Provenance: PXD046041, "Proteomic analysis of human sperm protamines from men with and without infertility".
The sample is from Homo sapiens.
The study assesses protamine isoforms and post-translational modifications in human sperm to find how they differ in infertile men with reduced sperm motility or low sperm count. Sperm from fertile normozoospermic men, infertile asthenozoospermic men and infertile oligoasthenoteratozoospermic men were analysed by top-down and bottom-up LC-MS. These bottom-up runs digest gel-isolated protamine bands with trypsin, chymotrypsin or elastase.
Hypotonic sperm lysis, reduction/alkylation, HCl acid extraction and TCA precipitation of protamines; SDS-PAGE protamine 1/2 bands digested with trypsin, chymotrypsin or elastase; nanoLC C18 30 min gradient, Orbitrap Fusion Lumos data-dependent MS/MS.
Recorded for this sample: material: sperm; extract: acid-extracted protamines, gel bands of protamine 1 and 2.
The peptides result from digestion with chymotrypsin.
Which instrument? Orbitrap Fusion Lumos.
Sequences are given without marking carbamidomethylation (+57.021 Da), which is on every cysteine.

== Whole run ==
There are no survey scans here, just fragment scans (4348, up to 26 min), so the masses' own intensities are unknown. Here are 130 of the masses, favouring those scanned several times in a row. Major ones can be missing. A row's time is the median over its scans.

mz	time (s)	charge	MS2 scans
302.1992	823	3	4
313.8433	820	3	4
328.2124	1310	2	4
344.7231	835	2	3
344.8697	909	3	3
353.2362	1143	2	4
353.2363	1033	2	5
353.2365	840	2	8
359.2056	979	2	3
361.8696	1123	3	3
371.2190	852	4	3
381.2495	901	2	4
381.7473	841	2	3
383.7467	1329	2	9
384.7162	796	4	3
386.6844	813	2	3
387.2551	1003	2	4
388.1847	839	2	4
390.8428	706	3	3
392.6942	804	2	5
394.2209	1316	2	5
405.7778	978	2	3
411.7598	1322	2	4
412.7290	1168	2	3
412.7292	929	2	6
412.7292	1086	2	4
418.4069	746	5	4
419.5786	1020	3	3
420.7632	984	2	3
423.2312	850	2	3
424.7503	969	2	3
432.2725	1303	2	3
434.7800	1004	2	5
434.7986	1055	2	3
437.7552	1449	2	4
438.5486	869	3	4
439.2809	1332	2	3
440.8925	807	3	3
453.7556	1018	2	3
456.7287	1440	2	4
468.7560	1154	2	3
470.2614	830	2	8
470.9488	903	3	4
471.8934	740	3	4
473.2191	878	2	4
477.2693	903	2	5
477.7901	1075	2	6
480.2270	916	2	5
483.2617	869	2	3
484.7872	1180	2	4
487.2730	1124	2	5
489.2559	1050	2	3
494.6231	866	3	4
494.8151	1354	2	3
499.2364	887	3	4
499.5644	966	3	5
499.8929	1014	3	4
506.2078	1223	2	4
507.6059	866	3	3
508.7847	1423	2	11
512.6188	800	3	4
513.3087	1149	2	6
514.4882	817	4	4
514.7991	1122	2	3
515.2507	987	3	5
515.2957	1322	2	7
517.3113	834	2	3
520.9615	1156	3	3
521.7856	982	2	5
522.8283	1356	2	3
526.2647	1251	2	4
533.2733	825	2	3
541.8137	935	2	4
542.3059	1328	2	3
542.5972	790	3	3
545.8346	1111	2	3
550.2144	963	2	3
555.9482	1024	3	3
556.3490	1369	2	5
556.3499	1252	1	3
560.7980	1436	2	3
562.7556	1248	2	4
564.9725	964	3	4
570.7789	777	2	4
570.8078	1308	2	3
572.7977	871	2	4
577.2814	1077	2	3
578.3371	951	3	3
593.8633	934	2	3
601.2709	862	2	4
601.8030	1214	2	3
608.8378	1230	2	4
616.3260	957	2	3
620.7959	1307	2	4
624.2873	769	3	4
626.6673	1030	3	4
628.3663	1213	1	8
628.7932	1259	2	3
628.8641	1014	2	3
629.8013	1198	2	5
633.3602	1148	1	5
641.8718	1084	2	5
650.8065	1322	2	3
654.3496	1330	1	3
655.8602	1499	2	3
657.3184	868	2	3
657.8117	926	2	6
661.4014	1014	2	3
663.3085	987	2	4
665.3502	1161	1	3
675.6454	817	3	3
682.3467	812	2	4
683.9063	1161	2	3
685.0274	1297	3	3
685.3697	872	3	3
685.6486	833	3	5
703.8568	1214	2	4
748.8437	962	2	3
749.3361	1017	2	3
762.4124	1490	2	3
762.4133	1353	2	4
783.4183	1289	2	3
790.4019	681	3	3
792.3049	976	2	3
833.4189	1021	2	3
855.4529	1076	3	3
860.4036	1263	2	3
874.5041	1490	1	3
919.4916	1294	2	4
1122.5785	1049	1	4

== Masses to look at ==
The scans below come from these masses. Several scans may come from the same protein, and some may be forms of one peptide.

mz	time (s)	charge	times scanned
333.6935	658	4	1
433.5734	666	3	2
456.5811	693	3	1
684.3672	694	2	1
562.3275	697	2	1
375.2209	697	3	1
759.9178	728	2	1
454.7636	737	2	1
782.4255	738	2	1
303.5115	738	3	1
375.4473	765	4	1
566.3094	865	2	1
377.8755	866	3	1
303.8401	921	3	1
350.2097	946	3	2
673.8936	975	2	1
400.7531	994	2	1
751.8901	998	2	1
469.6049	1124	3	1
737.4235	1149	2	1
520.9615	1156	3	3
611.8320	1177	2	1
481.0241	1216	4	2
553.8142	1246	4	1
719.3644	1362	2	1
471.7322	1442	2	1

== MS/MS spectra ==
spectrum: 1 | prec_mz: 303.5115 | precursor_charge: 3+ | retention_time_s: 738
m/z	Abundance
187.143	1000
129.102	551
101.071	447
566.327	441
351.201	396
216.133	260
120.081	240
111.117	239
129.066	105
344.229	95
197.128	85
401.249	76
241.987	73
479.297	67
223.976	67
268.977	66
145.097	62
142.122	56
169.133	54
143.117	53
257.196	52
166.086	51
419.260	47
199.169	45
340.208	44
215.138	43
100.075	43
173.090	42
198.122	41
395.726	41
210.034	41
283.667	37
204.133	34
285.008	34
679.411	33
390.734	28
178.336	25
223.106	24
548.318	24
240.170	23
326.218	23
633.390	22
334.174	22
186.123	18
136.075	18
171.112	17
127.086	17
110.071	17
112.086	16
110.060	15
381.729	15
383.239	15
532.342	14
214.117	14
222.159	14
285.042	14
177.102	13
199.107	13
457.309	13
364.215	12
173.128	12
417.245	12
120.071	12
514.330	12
Peaks accounted for:
m/z 166.086: y1 +F
m/z 223.106: y2 +G
m/z 351.201: y3 +K
m/z 479.297: y4 +K
m/z 566.327: y5 +S
m/z 283.667: y5(2+)
m/z 679.411: y6 +I
m/z 340.208: y6(2+)
m/z 390.734: y7(2+) +T
m/z 129.066: b2 +GA
m/z 334.174: y3-NH3
m/z 548.318: y5-H2O
m/z 381.729: y7-H2O(2+)
m/z 417.245: y8-H2O(2+)
m/z 101.071: a2
m/z 326.218: int(SKK-H2O)
m/z 344.229: int(SKK)
m/z 401.249: int(SKKG)
m/z 457.309: int(ISKK)
m/z 120.081: immonium F
Candidate: GATISKKGF - almost certain, 99%
Protein: Histone H2B type 1-A (H2BC1, Q96A08)

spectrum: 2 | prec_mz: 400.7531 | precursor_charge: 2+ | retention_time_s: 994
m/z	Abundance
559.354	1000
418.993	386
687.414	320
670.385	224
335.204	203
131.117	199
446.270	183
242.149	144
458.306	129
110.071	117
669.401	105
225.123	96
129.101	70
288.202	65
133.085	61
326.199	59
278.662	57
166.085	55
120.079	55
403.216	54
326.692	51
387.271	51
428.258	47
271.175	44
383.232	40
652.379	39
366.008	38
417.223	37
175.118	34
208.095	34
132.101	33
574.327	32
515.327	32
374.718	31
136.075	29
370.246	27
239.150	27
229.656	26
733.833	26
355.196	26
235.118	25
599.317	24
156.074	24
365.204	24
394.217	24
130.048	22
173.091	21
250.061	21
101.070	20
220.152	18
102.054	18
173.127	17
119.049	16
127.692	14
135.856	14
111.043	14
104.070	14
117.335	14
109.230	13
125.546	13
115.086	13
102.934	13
Peaks accounted for:
m/z 132.101: y1 +L
m/z 288.202: y2 +R
m/z 387.271: y3 +V
m/z 458.306: y4 +A
m/z 229.656: y4(2+)
m/z 559.354: y5 +T
m/z 687.414: y6 +Q
m/z 242.149: b2 +IQ
m/z 669.401: b6
m/z 335.204: b6(2+)
m/z 271.175: y2-NH3
m/z 370.246: y3-NH3
m/z 670.385: y6-NH3
m/z 225.123: b2-NH3
m/z 652.379: b6-NH3
m/z 326.199: b6-H2O(2+)
m/z 326.692: b6-NH3(2+)
m/z 173.091: int(TA)
m/z 428.258: int(TAVR)
m/z 101.070: immonium Q
Candidate: IQTAVRL - almost certain, 99%
Protein: Histone H2B type 1-A (H2BC1, Q96A08) (or a close relative)

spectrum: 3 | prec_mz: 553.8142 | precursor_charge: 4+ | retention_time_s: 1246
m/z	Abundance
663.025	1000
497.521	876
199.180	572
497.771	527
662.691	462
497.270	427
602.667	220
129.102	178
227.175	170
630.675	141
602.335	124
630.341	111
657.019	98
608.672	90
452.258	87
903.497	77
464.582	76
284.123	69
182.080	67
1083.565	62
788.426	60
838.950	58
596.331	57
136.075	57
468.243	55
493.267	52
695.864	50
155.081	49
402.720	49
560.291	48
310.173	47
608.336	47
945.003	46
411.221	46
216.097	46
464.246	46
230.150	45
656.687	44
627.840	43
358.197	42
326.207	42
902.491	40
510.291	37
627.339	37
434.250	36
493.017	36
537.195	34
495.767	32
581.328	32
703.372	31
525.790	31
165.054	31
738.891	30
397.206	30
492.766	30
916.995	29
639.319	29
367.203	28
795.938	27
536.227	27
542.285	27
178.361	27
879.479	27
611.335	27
Peaks accounted for:
m/z 182.080: y1 +Y
m/z 310.173: y2 +K
m/z 411.221: y3 +T
m/z 581.328: y5 +AV
m/z 434.250: y8(2+) +GTK
m/z 1083.565: y10 +SE
m/z 542.285: y10(2+)
m/z 627.339: y12(2+) +AV
m/z 695.864: y13(2+) +H
m/z 464.246: y13(3+)
m/z 611.335: y17(3+)
m/z 945.003: y18(2+) +G
m/z 630.341: y18(3+)
m/z 662.691: y19(3+) +P
m/z 497.270: y19(4+)
m/z 227.175: b2 +LL
m/z 510.291: b5 +PGE
m/z 493.267: y4-NH3
m/z 199.180: a2
m/z 284.123: int(PGE)
m/z 397.206: int(LPGE)
m/z 468.243: int(PGELA)
m/z 136.075: immonium Y
m/z 464.582: y13(3+)+i
m/z 497.521: y19(4+)+i
m/z 497.771: y19(4+)+2i
m/z 627.840: y12(2+)+i
m/z 630.675: y18(3+)+i
m/z 663.025: y19(3+)+i
Candidate: LLPGELAKHAVSEGTKAVTKY - almost certain, 99%
Protein: Histone H2B type 1-A (H2BC1, Q96A08) (or a close relative)

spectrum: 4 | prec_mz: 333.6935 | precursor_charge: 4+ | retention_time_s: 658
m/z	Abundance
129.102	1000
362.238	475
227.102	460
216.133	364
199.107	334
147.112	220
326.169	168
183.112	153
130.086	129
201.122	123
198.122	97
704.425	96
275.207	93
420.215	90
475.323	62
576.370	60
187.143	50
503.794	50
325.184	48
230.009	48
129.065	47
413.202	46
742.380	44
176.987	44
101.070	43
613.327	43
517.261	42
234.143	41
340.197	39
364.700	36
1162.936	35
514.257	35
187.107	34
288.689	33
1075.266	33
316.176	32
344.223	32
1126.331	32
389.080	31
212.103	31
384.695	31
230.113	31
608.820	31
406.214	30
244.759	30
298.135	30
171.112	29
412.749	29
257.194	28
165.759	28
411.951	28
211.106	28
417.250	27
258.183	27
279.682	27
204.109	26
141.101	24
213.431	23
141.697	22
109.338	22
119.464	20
Peaks accounted for:
m/z 147.112: y1 +K
m/z 275.207: y2 +K
m/z 362.238: y3 +S
m/z 475.323: y4 +I
m/z 576.370: y5 +T
m/z 288.689: y5(2+)
m/z 704.425: y7 +GA
m/z 503.794: y10(2+) +SSK
m/z 227.102: b2 +PE
m/z 326.169: b3 +V
m/z 413.202: b4 +S
m/z 129.102: y1-H2O
m/z 130.086: y1-NH3
m/z 258.183: y2-NH3
m/z 279.682: y5-H2O(2+)
m/z 420.215: b9-H2O(2+)
m/z 199.107: a2
m/z 101.070: int(GA-CO)
m/z 129.065: int(GA)
m/z 183.112: int(IS-H2O)
m/z 187.107: int(VS)
m/z 198.122: int(SK-H2O)
m/z 201.122: int(IS)
m/z 212.103: int(GAT-H2O)
m/z 216.133: int(SK)
m/z 230.113: int(GAT)
Candidate: PEVSSKGATISKK - almost certain, 99%
Protein: Histone H2B type 1-A (H2BC1, Q96A08)

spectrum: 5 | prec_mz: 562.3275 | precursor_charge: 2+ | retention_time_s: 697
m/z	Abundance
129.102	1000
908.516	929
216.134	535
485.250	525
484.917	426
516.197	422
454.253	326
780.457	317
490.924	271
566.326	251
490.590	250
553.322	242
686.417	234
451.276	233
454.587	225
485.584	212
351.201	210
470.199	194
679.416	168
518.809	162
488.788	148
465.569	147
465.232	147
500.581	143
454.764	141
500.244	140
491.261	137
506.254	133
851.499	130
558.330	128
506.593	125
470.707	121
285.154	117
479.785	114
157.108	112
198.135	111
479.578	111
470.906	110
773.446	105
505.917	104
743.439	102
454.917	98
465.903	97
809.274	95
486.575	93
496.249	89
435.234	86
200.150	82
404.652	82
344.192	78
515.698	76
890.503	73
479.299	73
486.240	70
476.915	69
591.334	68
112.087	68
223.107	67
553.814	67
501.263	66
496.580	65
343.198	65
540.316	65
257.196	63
Compared with scan 1, this peptide measures about 215.13 Da heavier. Shared peaks include scan 1's y2, y3, y4, y5 and y6. Moved by the same mass: that scan's b2 to 344.192 (b4 here).
Peaks accounted for:
m/z 223.107: y2 +GF
m/z 351.201: y3 +K
m/z 479.299: y4 +K
m/z 566.326: y5 +S
m/z 679.416: y6 +I
m/z 780.457: y7 +T
m/z 851.499: y8 +A
m/z 908.516: y9 +G
m/z 454.764: y9(2+)
m/z 518.809: y10(2+) +K
m/z 216.134: b2 +SK
m/z 344.192: b4 +GA
m/z 558.330: b6 +TI
m/z 773.446: b8 +SK
m/z 451.276: b9(2+) +K
m/z 479.785: b10(2+) +G
m/z 890.503: y9-H2O
m/z 540.316: b6-H2O
m/z 553.322: parent-H2O(2+)
m/z 553.814: parent-NH3(2+)
m/z 343.198: int(GATI)
Candidate: SKGATISKKGF - almost certain, 99%
Protein: Histone H2B type 1-A (H2BC1, Q96A08)

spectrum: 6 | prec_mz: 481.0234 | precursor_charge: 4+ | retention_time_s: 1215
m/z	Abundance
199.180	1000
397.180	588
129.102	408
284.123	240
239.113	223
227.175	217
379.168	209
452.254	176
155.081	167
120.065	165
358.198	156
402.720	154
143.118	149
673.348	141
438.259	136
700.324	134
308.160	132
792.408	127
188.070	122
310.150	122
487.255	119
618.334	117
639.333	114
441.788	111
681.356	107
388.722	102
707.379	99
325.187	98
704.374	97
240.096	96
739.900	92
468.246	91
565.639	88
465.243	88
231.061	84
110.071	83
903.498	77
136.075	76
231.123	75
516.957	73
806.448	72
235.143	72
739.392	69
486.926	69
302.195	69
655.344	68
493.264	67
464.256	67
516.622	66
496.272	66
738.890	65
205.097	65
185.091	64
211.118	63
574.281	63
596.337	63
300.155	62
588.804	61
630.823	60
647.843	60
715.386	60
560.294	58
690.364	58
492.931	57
Against scan 3, the neutral mass is about 291.16 Da lighter. The peaks in common include that scan's b2. Shifted by that mass, divided by the ion's charge: that scan's y10 to 792.408 (y8 here), y19(3+) to 565.639 (y17(3+) here).
Peaks accounted for:
m/z 120.065: y1 +T
m/z 792.408: y8
m/z 565.639: y17(3+)
m/z 227.175: b2 +LL
m/z 199.180: a2
m/z 284.123: int(PGE)
m/z 300.155: int(GEL)
m/z 468.246: int(PGELA)
m/z 596.337: int(PGELAK)
m/z 110.071: immonium H
Candidate: LLPGELAKHAVSEGTKAVT - about even, 60%
Protein: Histone H2B type 1-A (H2BC1, Q96A08) (or a close relative), if the peptide is right

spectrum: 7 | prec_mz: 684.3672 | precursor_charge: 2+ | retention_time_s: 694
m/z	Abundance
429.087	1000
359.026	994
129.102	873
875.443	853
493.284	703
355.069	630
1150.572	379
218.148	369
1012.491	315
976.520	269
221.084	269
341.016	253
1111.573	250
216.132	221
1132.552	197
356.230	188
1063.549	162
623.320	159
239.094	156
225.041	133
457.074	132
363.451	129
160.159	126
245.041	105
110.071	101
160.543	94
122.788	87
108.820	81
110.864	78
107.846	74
Peaks accounted for:
m/z 218.148: y2 +KA
m/z 875.443: y9
m/z 1012.491: y10 +H
m/z 1111.573: y11 +V
m/z 356.230: b3 +KQV
m/z 493.284: b4 +H
m/z 976.520: b9
m/z 1063.549: b10 +S
m/z 1150.572: b11 +S
m/z 1132.552: b11-H2O
m/z 216.132: int(SK)
m/z 110.071: immonium H
Candidate: KQVHPDTGISSKA - almost certain, 99%
Protein: Histone H2B type 1-A (H2BC1, Q96A08) (or a close relative)

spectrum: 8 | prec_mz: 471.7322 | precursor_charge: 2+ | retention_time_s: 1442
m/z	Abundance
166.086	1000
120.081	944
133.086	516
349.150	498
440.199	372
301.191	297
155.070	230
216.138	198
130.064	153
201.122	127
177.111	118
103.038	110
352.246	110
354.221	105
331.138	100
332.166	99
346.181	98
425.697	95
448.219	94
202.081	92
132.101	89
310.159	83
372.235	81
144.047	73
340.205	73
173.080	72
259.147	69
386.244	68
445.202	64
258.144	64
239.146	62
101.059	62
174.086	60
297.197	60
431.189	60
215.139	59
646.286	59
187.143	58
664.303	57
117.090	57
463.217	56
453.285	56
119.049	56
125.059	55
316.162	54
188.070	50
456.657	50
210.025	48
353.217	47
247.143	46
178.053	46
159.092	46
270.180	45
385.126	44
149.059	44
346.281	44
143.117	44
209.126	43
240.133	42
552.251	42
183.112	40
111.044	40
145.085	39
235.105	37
Peaks accounted for:
m/z 166.086: y1 +F
m/z 202.081: b2 +NS
m/z 349.150: b3 +F
m/z 448.219: b4 +V
m/z 664.303: b6 +TD
m/z 331.138: b3-H2O
m/z 431.189: b4-NH3
m/z 646.286: b6-H2O
m/z 174.086: a2
m/z 463.217: parent-NH3(2+)
m/z 120.081: immonium F
Candidate: NSFVTDIF - almost certain, 98%
Protein: Histone H2B type 1-A (H2BC1, Q96A08)

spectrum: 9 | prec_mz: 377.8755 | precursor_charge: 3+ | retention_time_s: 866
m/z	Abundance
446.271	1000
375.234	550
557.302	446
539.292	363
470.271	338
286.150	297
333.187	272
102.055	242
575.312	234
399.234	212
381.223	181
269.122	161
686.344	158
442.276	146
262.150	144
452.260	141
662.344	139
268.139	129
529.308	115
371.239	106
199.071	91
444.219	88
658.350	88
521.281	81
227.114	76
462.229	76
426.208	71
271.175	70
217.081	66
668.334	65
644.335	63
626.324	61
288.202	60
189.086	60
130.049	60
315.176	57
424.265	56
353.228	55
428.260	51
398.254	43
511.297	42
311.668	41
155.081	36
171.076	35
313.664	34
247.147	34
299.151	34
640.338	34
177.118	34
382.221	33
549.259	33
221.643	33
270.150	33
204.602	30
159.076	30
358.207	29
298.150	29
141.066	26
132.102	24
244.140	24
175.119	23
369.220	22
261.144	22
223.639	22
Peaks accounted for:
m/z 132.102: y1 +L
m/z 288.202: y2 +R
m/z 375.234: y3 +S
m/z 446.271: y4 +A
m/z 223.639: y4(2+)
m/z 575.312: y5 +E
m/z 662.344: y6 +S
m/z 286.150: b2 +ER
m/z 399.234: b3 +I
m/z 470.271: b4 +A
m/z 557.302: b5 +S
m/z 686.344: b6 +E
m/z 271.175: y2-NH3
m/z 358.207: y3-NH3
m/z 428.260: y4-H2O
m/z 644.335: y6-H2O
m/z 268.139: b2-H2O
m/z 269.122: b2-NH3
m/z 381.223: b3-H2O
m/z 452.260: b4-H2O
m/z 539.292: b5-H2O
m/z 270.150: b5-H2O(2+)
m/z 668.334: b6-H2O
m/z 102.055: a1
m/z 371.239: a3
m/z 442.276: a4
m/z 529.308: a5
m/z 658.350: a6
m/z 141.066: int(AS-H2O)
m/z 159.076: int(AS)
m/z 189.086: int(SE-CO)
m/z 199.071: int(SE-H2O)
m/z 217.081: int(SE)
m/z 244.140: int(SR)
m/z 315.176: int(ASR)
m/z 444.219: int(EASR)
Candidate: ERIASEASRL - almost certain, 99%
Protein: Histone H2B type 1-A (H2BC1, Q96A08) (or a close relative)

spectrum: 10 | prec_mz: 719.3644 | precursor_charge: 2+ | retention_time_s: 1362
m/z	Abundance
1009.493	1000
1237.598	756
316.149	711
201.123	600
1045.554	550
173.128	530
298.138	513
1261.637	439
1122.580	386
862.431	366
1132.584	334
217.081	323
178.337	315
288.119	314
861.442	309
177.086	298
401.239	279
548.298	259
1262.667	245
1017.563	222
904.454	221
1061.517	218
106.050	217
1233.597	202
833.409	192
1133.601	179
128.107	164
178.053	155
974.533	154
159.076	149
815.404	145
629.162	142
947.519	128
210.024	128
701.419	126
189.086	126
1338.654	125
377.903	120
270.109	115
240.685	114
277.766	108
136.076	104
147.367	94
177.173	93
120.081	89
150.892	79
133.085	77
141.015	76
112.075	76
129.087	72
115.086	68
Peaks accounted for:
m/z 106.050: y1 +S
m/z 177.086: y2 +A
m/z 862.431: y8
m/z 1009.493: y9 +F
m/z 1122.580: y10 +I
m/z 1237.598: y11 +D
m/z 1338.654: y12 +T
m/z 201.123: b2 +VT
m/z 316.149: b3 +D
m/z 861.442: b7
m/z 974.533: b8 +I
m/z 1045.554: b9 +A
m/z 1132.584: b10 +S
m/z 1261.637: b11 +E
m/z 159.076: y2-H2O
m/z 288.119: y3-H2O
m/z 298.138: b3-H2O
m/z 173.128: a2
m/z 1017.563: a9
m/z 189.086: int(TD-CO)
m/z 217.081: int(TD)
m/z 120.081: immonium F
Candidate: VTDIFERIASEAS - almost certain, 99%
Protein: Histone H2B type 1-A (H2BC1, Q96A08)

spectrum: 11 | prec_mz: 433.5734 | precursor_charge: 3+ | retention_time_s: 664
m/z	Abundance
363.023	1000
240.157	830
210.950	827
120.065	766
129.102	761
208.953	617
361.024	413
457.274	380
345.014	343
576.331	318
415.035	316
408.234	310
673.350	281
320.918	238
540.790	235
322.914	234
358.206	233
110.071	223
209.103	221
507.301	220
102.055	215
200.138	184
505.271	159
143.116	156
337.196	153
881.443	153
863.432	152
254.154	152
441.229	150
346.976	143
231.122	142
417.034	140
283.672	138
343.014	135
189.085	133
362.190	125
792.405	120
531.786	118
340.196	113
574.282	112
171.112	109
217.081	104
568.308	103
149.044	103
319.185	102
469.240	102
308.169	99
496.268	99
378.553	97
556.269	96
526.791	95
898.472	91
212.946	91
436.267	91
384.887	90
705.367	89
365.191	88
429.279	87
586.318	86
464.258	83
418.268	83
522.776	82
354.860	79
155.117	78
Peaks accounted for:
m/z 120.065: y1 +T
m/z 418.268: y4 +KAV
m/z 576.331: y6 +GT
m/z 705.367: y7 +E
m/z 792.405: y8 +S
m/z 200.138: b2 +AK
m/z 337.196: b3 +H
m/z 408.234: b4 +A
m/z 507.301: b5 +V
m/z 254.154: b5(2+)
m/z 362.190: b7(2+) +SE
m/z 881.443: b9 +GT
m/z 441.229: b9(2+)
m/z 505.271: b10(2+) +K
m/z 540.790: b11(2+) +A
m/z 102.055: y1-H2O
m/z 319.185: b3-H2O
m/z 863.432: b9-H2O
m/z 496.268: b10-H2O(2+)
m/z 531.786: b11-H2O(2+)
m/z 308.169: int(HAV)
m/z 358.206: int(GTKA)
m/z 436.267: int(KHAV)
m/z 110.071: immonium H
Candidate: AKHAVSEGTKAVT - almost certain, 99%
Protein: Histone H2B type 1-A (H2BC1, Q96A08) (or a close relative)

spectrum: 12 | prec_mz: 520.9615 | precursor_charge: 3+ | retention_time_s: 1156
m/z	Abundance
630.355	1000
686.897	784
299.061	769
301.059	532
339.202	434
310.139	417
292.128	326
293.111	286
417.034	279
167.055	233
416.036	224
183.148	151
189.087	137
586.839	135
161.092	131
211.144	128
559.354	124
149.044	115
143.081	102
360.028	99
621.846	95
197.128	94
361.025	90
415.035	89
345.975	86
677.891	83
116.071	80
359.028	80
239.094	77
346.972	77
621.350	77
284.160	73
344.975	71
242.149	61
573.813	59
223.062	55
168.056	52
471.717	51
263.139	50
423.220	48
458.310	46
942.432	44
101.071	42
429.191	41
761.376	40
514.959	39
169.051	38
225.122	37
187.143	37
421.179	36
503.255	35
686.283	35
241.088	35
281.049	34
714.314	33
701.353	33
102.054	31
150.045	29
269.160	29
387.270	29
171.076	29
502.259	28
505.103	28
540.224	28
Against scan 2, the neutral mass is about 760.37 Da heavier. The peaks in common include that scan's y3, y4 and y5.
Peaks accounted for:
m/z 387.270: y3 +VRL
m/z 458.310: y4 +A
m/z 559.354: y5 +T
m/z 586.839: y10(2+)
m/z 630.355: y11(2+) +S
m/z 686.897: y12(2+) +I
m/z 189.087: b2 +ST
m/z 761.376: b7
m/z 621.350: y11-H2O(2+)
m/z 621.846: y11-NH3(2+)
m/z 677.891: y12-H2O(2+)
m/z 171.076: b2-H2O
m/z 284.160: b3-H2O
m/z 161.092: a2
m/z 514.959: parent-H2O(3+)
m/z 101.071: immonium Q
m/z 102.054: immonium E
Candidate: STISSREIQTAVRL - highly likely, 95%
Protein: Histone H2B type 1-A (H2BC1, Q96A08)

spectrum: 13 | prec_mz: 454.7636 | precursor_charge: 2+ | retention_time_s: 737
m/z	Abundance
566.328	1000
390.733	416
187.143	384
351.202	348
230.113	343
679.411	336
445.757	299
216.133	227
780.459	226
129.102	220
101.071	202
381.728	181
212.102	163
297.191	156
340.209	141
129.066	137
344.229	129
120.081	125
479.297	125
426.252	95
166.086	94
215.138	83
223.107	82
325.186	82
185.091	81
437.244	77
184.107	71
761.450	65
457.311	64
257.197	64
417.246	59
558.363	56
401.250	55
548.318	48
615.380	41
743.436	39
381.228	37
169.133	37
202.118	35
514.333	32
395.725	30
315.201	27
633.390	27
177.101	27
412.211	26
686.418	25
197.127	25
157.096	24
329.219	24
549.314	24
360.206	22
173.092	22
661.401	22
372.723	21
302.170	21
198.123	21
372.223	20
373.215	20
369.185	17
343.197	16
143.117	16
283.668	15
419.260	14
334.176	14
Same neutral mass as scan 1, at another charge and at about the same time. Shared peaks include scan 1's y2, y3, y4, y5, y5(2+), y6, y6(2+) and y7(2+).
Peaks accounted for:
m/z 166.086: y1 +F
m/z 223.107: y2 +G
m/z 351.202: y3 +K
m/z 479.297: y4 +K
m/z 566.328: y5 +S
m/z 283.668: y5(2+)
m/z 679.411: y6 +I
m/z 340.209: y6(2+)
m/z 780.459: y7 +T
m/z 390.733: y7(2+)
m/z 426.252: y8(2+) +A
m/z 129.066: b2 +GA
m/z 230.113: b3 +T
m/z 343.197: b4 +I
m/z 686.418: b7 +SKK
m/z 743.436: b8 +G
m/z 372.223: b8(2+)
m/z 334.176: y3-NH3
m/z 548.318: y5-H2O
m/z 661.401: y6-H2O
m/z 381.728: y7-H2O(2+)
m/z 417.246: y8-H2O(2+)
m/z 212.102: b3-H2O
m/z 325.186: b4-H2O
m/z 101.071: a2
m/z 202.118: a3
m/z 315.201: a4
m/z 445.757: parent-H2O(2+)
m/z 173.092: int(AT)
m/z 187.143: int(TI-CO)
m/z 197.127: int(TI-H2O)
m/z 198.123: int(SK-H2O)
m/z 215.138: int(TI)
m/z 216.133: int(SK)
m/z 257.197: int(KK)
m/z 302.170: int(TIS)
m/z 329.219: int(ISK)
m/z 344.229: int(SKK)
m/z 401.250: int(SKKG)
m/z 457.311: int(ISKK)
m/z 120.081: immonium F
Candidate: GATISKKGF - almost certain, 99%
Protein: Histone H2B type 1-A (H2BC1, Q96A08)

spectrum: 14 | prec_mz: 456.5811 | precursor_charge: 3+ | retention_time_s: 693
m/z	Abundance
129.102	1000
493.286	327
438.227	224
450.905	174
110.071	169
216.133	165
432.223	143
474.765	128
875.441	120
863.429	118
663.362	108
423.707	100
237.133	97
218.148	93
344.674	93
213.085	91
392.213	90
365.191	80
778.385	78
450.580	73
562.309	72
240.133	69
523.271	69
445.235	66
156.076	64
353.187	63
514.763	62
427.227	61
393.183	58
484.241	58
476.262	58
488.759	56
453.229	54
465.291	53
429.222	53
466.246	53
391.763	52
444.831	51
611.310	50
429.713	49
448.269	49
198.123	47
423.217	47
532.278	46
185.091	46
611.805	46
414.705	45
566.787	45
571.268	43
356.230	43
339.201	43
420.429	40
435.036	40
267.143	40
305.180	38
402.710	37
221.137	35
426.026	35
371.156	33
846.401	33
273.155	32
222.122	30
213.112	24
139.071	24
The same neutral mass as scan 7, at another charge and at about the same time. Recurring here: that scan's b3, b4, y2 and y9.
Peaks accounted for:
m/z 218.148: y2 +KA
m/z 305.180: y3 +S
m/z 392.213: y4 +S
m/z 562.309: y6 +GI
m/z 663.362: y7 +T
m/z 778.385: y8 +D
m/z 875.441: y9 +P
m/z 438.227: y9(2+)
m/z 356.230: b3 +KQV
m/z 493.286: b4 +H
m/z 353.187: b6(2+) +PD
m/z 863.429: b8 +TG
m/z 432.223: b8(2+)
m/z 488.759: b9(2+) +I
m/z 532.278: b10(2+) +S
m/z 273.155: y6-NH3(2+)
m/z 429.222: y9-H2O(2+)
m/z 429.713: y9-NH3(2+)
m/z 611.310: y12-H2O(2+)
m/z 611.805: y12-NH3(2+)
m/z 240.133: b2-NH3
m/z 339.201: b3-NH3
m/z 476.262: b4-NH3
m/z 344.674: b6-NH3(2+)
m/z 846.401: b8-NH3
m/z 423.217: b8-H2O(2+)
m/z 423.707: b8-NH3(2+)
m/z 523.271: b10-H2O(2+)
m/z 566.787: b11-H2O(2+)
m/z 465.291: a4
m/z 450.580: parent-H2O(3+)
m/z 450.905: parent-NH3(3+)
m/z 185.091: int(PD-CO)
m/z 198.123: int(SK-H2O)
m/z 213.085: int(PD)
m/z 216.133: int(SK)
m/z 237.133: int(VH)
m/z 365.191: int(QVH)
m/z 371.156: int(PDTG)
m/z 484.241: int(PDTGI)
m/z 571.268: int(PDTGIS)
m/z 110.071: immonium H
Candidate: KQVHPDTGISSKA - almost certain, 99%
Protein: Histone H2B type 1-A (H2BC1, Q96A08) (or a close relative)

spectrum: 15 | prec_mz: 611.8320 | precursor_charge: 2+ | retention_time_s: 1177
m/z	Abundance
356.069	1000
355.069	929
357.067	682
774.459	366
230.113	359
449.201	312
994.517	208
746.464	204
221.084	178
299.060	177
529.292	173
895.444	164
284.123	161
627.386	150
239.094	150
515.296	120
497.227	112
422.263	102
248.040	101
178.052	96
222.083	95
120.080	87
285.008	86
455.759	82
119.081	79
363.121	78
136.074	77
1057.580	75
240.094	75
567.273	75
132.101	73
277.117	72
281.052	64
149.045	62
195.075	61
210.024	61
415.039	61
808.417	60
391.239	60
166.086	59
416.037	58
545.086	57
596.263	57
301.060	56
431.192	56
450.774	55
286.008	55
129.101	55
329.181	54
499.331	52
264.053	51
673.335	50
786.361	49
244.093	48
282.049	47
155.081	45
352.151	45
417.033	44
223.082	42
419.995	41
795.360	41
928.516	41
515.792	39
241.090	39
Peaks accounted for:
m/z 166.086: y1 +F
m/z 352.151: y3 +GE
m/z 449.201: y4 +P
m/z 596.263: y5 +F
m/z 499.331: b4
m/z 627.386: b5 +Q
m/z 774.459: b6 +F
m/z 1057.580: b9 +PGE
m/z 529.292: b9(2+)
m/z 277.117: y2-H2O
m/z 431.192: y4-H2O
m/z 455.759: b8-H2O(2+)
m/z 746.464: a6
m/z 120.080: immonium F
Candidate: RTKIQFPGEF - almost certain, 99%
Protein: Cilia- and flagella-associated protein 276 (CFAP276, Q5T5A4)

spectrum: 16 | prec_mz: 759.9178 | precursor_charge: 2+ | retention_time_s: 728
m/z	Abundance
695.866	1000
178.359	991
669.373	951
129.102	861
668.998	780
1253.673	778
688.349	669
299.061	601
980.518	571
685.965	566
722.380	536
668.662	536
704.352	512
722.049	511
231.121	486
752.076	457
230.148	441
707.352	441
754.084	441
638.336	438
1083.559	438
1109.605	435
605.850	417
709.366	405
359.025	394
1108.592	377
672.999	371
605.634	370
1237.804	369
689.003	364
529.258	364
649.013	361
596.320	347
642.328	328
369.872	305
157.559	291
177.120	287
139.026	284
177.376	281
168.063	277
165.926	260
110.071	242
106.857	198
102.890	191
Peaks accounted for:
m/z 1083.559: y10
m/z 1253.673: y12 +AV
m/z 695.866: y13(2+) +H
m/z 709.366: b7
m/z 1108.592: b11
m/z 669.373: b13(2+) +TK
m/z 596.320: b12-H2O(2+)
m/z 110.071: immonium H
m/z 1109.605: b11+i
Candidate: KHAVSEGTKAVTKY - more likely than not, 80%
Protein: Histone H2B type 1-A (H2BC1, Q96A08) (or a close relative), if the peptide is right

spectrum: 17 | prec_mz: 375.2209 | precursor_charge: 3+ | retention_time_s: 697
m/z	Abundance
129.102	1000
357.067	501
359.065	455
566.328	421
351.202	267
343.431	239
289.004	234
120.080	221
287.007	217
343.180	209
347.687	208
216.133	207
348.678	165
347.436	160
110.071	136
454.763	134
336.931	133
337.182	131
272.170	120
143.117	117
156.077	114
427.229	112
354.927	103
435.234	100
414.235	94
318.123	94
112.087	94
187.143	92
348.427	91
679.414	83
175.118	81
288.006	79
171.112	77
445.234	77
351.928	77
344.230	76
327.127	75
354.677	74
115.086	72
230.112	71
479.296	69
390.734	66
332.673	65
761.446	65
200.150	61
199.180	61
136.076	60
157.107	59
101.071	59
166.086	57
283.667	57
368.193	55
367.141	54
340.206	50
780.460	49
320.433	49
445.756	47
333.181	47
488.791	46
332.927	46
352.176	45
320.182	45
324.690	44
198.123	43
Same neutral mass as scan 5, at another charge and at about the same time. Recurring here: scan 5's b2, y3, y4, y5, y6, y7 and y9(2+).
Peaks accounted for:
m/z 166.086: y1 +F
m/z 351.202: y3 +KG
m/z 479.296: y4 +K
m/z 566.328: y5 +S
m/z 283.667: y5(2+)
m/z 679.414: y6 +I
m/z 340.206: y6(2+)
m/z 780.460: y7 +T
m/z 390.734: y7(2+)
m/z 454.763: y9(2+) +GA
m/z 216.133: b2 +SK
m/z 445.756: y9-H2O(2+)
m/z 198.123: b2-H2O
m/z 427.229: b5-H2O
m/z 230.112: int(GAT)
m/z 344.230: int(SKK)
m/z 120.080: immonium F
Candidate: SKGATISKKGF - almost certain, 99%
Protein: Histone H2B type 1-A (H2BC1, Q96A08)

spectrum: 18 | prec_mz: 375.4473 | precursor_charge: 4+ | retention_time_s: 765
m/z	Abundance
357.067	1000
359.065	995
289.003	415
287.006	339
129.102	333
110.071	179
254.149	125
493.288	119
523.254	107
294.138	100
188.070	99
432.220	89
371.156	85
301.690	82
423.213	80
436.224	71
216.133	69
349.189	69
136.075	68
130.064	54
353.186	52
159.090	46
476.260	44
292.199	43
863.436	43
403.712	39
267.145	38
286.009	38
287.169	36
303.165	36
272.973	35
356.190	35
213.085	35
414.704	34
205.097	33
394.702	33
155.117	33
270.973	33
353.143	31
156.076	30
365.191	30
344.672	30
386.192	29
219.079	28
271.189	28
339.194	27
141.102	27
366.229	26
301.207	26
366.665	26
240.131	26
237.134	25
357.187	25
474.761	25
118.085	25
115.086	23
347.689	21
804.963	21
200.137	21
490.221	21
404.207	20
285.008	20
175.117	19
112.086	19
Against scan 14, the neutral mass is about 131.04 Da heavier. The peaks in common include that scan's b4, b6(2+), b8 and b8(2+). Shifted by that mass: that scan's y2 to 349.189 (y3 here), y3 to 436.224 (y4 here), y4 to 523.254 (y5 here).
Peaks accounted for:
m/z 349.189: y3 +KAM
m/z 436.224: y4 +S
m/z 523.254: y5 +S
m/z 493.288: b4
m/z 353.186: b6(2+) +PD
m/z 403.712: b7(2+) +T
m/z 863.436: b8 +G
m/z 432.220: b8(2+)
m/z 240.131: b2-NH3
m/z 476.260: b4-NH3
m/z 344.672: b6-NH3(2+)
m/z 394.702: b7-H2O(2+)
m/z 423.213: b8-H2O(2+)
m/z 110.071: immonium H
Candidate: KQVHPDTGISSKAM - almost certain, 99%
Protein: Histone H2B type 1-A (H2BC1, Q96A08) (or a close relative)

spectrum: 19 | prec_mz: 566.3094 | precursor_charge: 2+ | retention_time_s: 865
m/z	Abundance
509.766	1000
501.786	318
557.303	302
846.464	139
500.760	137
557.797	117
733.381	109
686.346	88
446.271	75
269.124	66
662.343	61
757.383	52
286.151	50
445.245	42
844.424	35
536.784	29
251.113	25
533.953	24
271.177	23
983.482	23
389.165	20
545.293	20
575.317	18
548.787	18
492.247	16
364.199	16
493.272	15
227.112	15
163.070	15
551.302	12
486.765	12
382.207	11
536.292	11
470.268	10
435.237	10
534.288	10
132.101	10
The same neutral mass as scan 9, at another charge and at about the same time. The peaks in common include that scan's b2, b4, b5, b6, y1, y4, y5 and y6.
Peaks accounted for:
m/z 132.101: y1 +L
m/z 446.271: y4 +ASR
m/z 575.317: y5 +E
m/z 662.343: y6 +S
m/z 733.381: y7 +A
m/z 846.464: y8 +I
m/z 501.786: y9(2+) +R
m/z 286.151: b2 +ER
m/z 470.268: b4 +IA
m/z 557.303: b5 +S
m/z 686.346: b6 +E
m/z 757.383: b7 +A
m/z 500.760: b9(2+) +SR
m/z 271.177: y2-NH3
m/z 493.272: y9-NH3(2+)
m/z 269.124: b2-NH3
m/z 382.207: b3-NH3
m/z 983.482: b9-NH3
m/z 492.247: b9-NH3(2+)
m/z 557.797: parent-NH3(2+)
Candidate: ERIASEASRL - almost certain, 99%
Protein: Histone H2B type 1-A (H2BC1, Q96A08) (or a close relative)

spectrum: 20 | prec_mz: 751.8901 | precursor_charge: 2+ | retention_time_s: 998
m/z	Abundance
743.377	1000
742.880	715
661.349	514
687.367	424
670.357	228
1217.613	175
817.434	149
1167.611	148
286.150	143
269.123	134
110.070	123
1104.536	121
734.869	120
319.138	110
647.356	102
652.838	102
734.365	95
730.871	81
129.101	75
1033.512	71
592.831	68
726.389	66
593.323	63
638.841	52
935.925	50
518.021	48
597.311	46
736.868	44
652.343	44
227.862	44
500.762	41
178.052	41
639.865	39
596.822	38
Compared with scan 9, this peptide measures about 371.16 Da heavier. The peaks in common include scan 9's b2. Shifted by that mass: scan 9's y4 to 817.434 (y7 here), y6 to 1033.512 (y9 here).
Peaks accounted for:
m/z 319.138: y2 +HY
m/z 817.434: y7
m/z 1033.512: y9 +SE
m/z 1104.536: y10 +A
m/z 1217.613: y11 +I
m/z 687.367: y12(2+) +R
m/z 286.150: b2 +ER
m/z 500.762: b9(2+)
m/z 592.831: b11(2+) +LA
m/z 661.349: b12(2+) +H
m/z 269.123: b2-NH3
m/z 1167.611: b11-NH3
m/z 652.343: b12-H2O(2+)
m/z 652.838: b12-NH3(2+)
m/z 742.880: parent-H2O(2+)
m/z 743.377: parent-NH3(2+)
m/z 110.070: immonium H
Candidate: ERIASEASRLAHY - almost certain, 99%
Protein: Histone H2B type 1-A (H2BC1, Q96A08) (or a close relative)

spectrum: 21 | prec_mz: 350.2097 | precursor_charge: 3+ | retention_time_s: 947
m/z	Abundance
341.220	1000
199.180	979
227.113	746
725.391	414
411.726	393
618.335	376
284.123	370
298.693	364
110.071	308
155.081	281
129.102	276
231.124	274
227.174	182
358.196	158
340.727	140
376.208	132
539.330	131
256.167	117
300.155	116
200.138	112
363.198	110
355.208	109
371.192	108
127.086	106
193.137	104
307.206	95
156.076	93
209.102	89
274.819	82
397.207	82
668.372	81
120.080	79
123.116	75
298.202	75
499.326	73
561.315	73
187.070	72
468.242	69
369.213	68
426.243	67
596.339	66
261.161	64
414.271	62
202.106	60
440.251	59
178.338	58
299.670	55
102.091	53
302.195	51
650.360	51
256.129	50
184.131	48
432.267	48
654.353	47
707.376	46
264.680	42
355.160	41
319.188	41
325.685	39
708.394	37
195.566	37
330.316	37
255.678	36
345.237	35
Against scan 3, the neutral mass is about 1163.62 Da lighter. The peaks in common include scan 3's b2. Shifted by that mass, divided by the ion's charge: that scan's y18(2+) to 363.198 (y7(2+) here), y19(3+) to 274.819 (y8(3+) here).
Peaks accounted for:
m/z 227.113: y2 +HA
m/z 355.208: y3 +K
m/z 426.243: y4 +A
m/z 539.330: y5 +L
m/z 668.372: y6 +E
m/z 725.391: y7 +G
m/z 363.198: y7(2+)
m/z 411.726: y8(2+) +P
m/z 274.819: y8(3+)
m/z 227.174: b2 +LL
m/z 209.102: y2-H2O
m/z 650.360: y6-H2O
m/z 325.685: y6-H2O(2+)
m/z 707.376: y7-H2O
m/z 199.180: a2
m/z 284.123: int(PGE)
m/z 300.155: int(GEL)
m/z 371.192: int(GELA)
m/z 397.207: int(LPGE)
m/z 468.242: int(PGELA)
m/z 596.339: int(PGELAK)
m/z 110.071: immonium H
Candidate: LLPGELAKHA - almost certain, 99%
Protein: Histone H2B type 1-A (H2BC1, Q96A08) (or a close relative)

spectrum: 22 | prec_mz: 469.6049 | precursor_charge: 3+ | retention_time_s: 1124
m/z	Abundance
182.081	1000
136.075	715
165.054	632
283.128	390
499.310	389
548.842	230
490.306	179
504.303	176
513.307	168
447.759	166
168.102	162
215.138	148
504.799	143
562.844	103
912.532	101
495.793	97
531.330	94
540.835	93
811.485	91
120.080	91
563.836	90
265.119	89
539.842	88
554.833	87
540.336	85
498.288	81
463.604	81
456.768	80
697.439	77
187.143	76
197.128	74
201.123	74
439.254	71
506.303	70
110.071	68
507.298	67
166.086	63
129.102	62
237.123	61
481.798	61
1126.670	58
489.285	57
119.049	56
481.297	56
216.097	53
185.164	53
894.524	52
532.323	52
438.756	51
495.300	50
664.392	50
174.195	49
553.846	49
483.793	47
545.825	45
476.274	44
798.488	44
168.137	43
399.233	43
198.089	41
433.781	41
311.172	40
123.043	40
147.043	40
Peaks accounted for:
m/z 182.081: y1 +Y
m/z 283.128: y2 +T
m/z 504.799: y9(2+)
m/z 399.233: b3 +ELR
m/z 697.439: b6 +KGI
m/z 811.485: b7 +N
m/z 912.532: b8 +T
m/z 456.768: b8(2+)
m/z 513.307: b9(2+) +L
m/z 562.844: b10(2+) +V
m/z 265.119: y2-H2O
m/z 495.793: y9-H2O(2+)
m/z 894.524: b8-H2O
m/z 447.759: b8-H2O(2+)
m/z 504.303: b9-H2O(2+)
m/z 553.846: b10-H2O(2+)
m/z 215.138: a2
m/z 463.604: parent-H2O(3+)
m/z 198.089: int(NT-H2O)
m/z 201.123: int(VT)
m/z 216.097: int(NT)
m/z 136.075: immonium Y
Candidate: ELRKGINTLVTY - almost certain, 99%
Protein: Cytochrome c oxidase subunit 5A, mitochondrial (COX5A, P20674)

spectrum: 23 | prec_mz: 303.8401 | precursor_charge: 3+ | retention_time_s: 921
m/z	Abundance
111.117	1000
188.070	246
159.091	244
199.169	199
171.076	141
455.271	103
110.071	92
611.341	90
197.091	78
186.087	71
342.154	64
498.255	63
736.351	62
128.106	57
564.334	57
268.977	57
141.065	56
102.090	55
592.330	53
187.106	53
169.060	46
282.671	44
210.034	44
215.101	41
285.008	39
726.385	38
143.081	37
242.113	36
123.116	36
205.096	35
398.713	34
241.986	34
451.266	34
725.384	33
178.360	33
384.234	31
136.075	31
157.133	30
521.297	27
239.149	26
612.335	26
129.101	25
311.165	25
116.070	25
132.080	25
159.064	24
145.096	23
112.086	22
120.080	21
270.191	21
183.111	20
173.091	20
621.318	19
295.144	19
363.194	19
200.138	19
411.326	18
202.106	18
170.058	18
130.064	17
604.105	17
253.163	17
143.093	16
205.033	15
Peaks accounted for:
m/z 205.096: y1 +W
m/z 342.154: y2 +H
m/z 498.255: y3 +R
m/z 611.341: y4 +I
m/z 725.384: y5 +N
m/z 363.194: y5(2+)
m/z 398.713: y6(2+) +A
m/z 157.133: a2
m/z 110.071: immonium H
m/z 112.086: immonium R-NH3
m/z 159.091: immonium W
Candidate: LANIRHW - almost certain, 99%
Protein: Cilia- and flagella-associated protein 276 (CFAP276, Q5T5A4)

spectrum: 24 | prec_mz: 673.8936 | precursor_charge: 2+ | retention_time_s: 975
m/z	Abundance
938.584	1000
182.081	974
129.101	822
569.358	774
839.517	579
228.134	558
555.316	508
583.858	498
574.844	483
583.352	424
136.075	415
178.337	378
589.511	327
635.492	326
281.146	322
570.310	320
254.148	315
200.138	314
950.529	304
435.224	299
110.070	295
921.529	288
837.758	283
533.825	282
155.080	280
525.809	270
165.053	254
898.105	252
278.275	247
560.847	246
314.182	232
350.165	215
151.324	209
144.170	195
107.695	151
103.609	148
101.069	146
Peaks accounted for:
m/z 182.081: y1 +Y
m/z 281.146: y2 +V
m/z 314.182: b3 +KGQ
m/z 555.316: b5 +QI
m/z 839.517: b8 +GKV
m/z 938.584: b9 +V
m/z 533.825: b10(2+) +Q
m/z 583.352: b11(2+) +V
m/z 574.844: b11-NH3(2+)
m/z 101.069: immonium Q
m/z 136.075: immonium Y
m/z 583.858: b11(2+)+i
Candidate: KGQQIGKVVQVY - almost certain, 99%
Protein: Large ribosomal subunit protein uL24 (RPL26, P61254) (or a close relative)

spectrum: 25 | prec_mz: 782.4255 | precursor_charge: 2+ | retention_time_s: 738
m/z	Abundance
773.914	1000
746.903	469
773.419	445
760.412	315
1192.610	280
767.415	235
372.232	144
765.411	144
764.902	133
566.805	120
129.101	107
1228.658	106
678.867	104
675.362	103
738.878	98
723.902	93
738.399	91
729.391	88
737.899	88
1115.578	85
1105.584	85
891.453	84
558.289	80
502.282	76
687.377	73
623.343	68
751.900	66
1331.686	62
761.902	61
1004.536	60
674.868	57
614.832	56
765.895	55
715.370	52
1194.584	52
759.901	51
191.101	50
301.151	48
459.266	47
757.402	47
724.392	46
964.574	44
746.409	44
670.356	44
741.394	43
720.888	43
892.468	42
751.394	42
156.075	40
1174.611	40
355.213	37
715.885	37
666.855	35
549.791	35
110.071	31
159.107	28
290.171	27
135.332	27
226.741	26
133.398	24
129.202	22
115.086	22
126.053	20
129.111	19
Peaks accounted for:
m/z 191.101: y2 +TA
m/z 891.453: y8
m/z 1004.536: y9 +I
m/z 1105.584: y10 +T
m/z 1192.610: y11 +S
m/z 674.868: y12(2+) +R
m/z 372.232: b3 +SKR
m/z 459.266: b4 +S
m/z 502.282: b9(2+)
m/z 566.805: b10(2+) +E
m/z 623.343: b11(2+) +I
m/z 687.377: b12(2+) +Q
m/z 737.899: b13(2+) +T
m/z 301.151: y3-H2O
m/z 1174.611: y11-H2O
m/z 1331.686: y12-NH3
m/z 355.213: b3-NH3
m/z 1115.578: b10-NH3
m/z 558.289: b10-NH3(2+)
m/z 1228.658: b11-NH3
m/z 614.832: b11-NH3(2+)
m/z 678.867: b12-NH3(2+)
m/z 729.391: b13-NH3(2+)
m/z 773.419: parent-H2O(2+)
m/z 773.914: parent-NH3(2+)
m/z 129.111: immonium R
m/z 738.399: b13(2+)+i
Candidate: SKRSTISSREIQTA - almost certain, 99%
Protein: Histone H2B type 1-A (H2BC1, Q96A08)

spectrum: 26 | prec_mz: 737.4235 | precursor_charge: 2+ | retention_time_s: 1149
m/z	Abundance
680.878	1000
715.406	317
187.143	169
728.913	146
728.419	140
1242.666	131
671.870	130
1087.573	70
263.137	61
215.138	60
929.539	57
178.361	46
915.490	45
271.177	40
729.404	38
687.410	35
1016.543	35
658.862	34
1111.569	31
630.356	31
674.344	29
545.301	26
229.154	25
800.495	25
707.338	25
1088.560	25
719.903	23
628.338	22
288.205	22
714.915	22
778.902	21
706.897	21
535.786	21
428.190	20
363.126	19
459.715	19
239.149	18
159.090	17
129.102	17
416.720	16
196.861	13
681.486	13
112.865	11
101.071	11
Relative to scan 2, this peptide measures about 673.34 Da heavier. Shared peaks include scan 2's y2 and y6. Shifted by that mass, divided by the ion's charge: scan 2's b2 to 915.490 (b8 here), b6(2+) to 671.870 (b12(2+) here).
Peaks accounted for:
m/z 288.205: y2 +RL
m/z 687.410: y6
m/z 800.495: y7 +I
m/z 929.539: y8 +E
m/z 630.356: y11(2+) +SSR
m/z 215.138: b2 +TI
m/z 545.301: b5 +SSR
m/z 674.344: b6 +E
m/z 915.490: b8 +IQ
m/z 1016.543: b9 +T
m/z 1087.573: b10 +A
m/z 671.870: b12(2+) +VR
m/z 271.177: y2-NH3
m/z 1242.666: y11-NH3
m/z 187.143: a2
m/z 728.419: parent-H2O(2+)
m/z 728.913: parent-NH3(2+)
m/z 101.071: immonium Q
Candidate: TISSREIQTAVRL - almost certain, 99%
Protein: Histone H2B type 1-A (H2BC1, Q96A08)

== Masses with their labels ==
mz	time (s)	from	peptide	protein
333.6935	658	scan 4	PEVSSKGATISKK	H2BC1
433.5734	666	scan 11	AKHAVSEGTKAVT	H2BC1 (or a close relative)
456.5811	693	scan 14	KQVHPDTGISSKA	H2BC1 (or a close relative)
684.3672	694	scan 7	KQVHPDTGISSKA	H2BC1 (or a close relative)
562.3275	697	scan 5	SKGATISKKGF	H2BC1
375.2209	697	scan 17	SKGATISKKGF	H2BC1
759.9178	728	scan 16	KHAVSEGTKAVTKY (uncertain)	H2BC1 (or a close relative), if the peptide is right
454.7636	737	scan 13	GATISKKGF	H2BC1
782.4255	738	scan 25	SKRSTISSREIQTA	H2BC1
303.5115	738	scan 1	GATISKKGF	H2BC1
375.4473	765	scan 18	KQVHPDTGISSKAM	H2BC1 (or a close relative)
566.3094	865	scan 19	ERIASEASRL	H2BC1 (or a close relative)
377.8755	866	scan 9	ERIASEASRL	H2BC1 (or a close relative)
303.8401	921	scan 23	LANIRHW	CFAP276
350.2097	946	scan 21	LLPGELAKHA	H2BC1 (or a close relative)
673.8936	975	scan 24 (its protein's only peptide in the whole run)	KGQQIGKVVQVY	RPL26 (or a close relative) (rests on one peptide)
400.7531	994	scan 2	IQTAVRL	H2BC1 (or a close relative)
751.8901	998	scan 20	ERIASEASRLAHY	H2BC1 (or a close relative)
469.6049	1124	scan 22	ELRKGINTLVTY	COX5A
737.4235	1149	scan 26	TISSREIQTAVRL	H2BC1
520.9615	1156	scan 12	STISSREIQTAVRL	H2BC1
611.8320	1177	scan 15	RTKIQFPGEF	CFAP276
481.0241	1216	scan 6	LLPGELAKHAVSEGTKAVT (uncertain)	H2BC1 (or a close relative), if the peptide is right
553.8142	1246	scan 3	LLPGELAKHAVSEGTKAVTKY	H2BC1 (or a close relative)
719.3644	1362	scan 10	VTDIFERIASEAS	H2BC1
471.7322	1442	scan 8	NSFVTDIF	H2BC1

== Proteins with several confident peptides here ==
- Scans 1, 2, 3, 4, 5, 7, 8, 9, 10, 11, 12, 13, 14, 17, 18, 19, 20, 21, 25 and 26: 16 peptides of Histone H2B type 1-A (H2BC1, Q96A08). These scans cover residues 2-16, 48-61 and 65-123 of its 127 residues. 8 of the peptides could also come from a close relative. Scans 6 and 16 may belong here too.
- Scans 15 and 23: 2 peptides of Cilia- and flagella-associated protein 276 (CFAP276, Q5T5A4). These scans cover residues 105-114 and 125-131 of its 169 residues.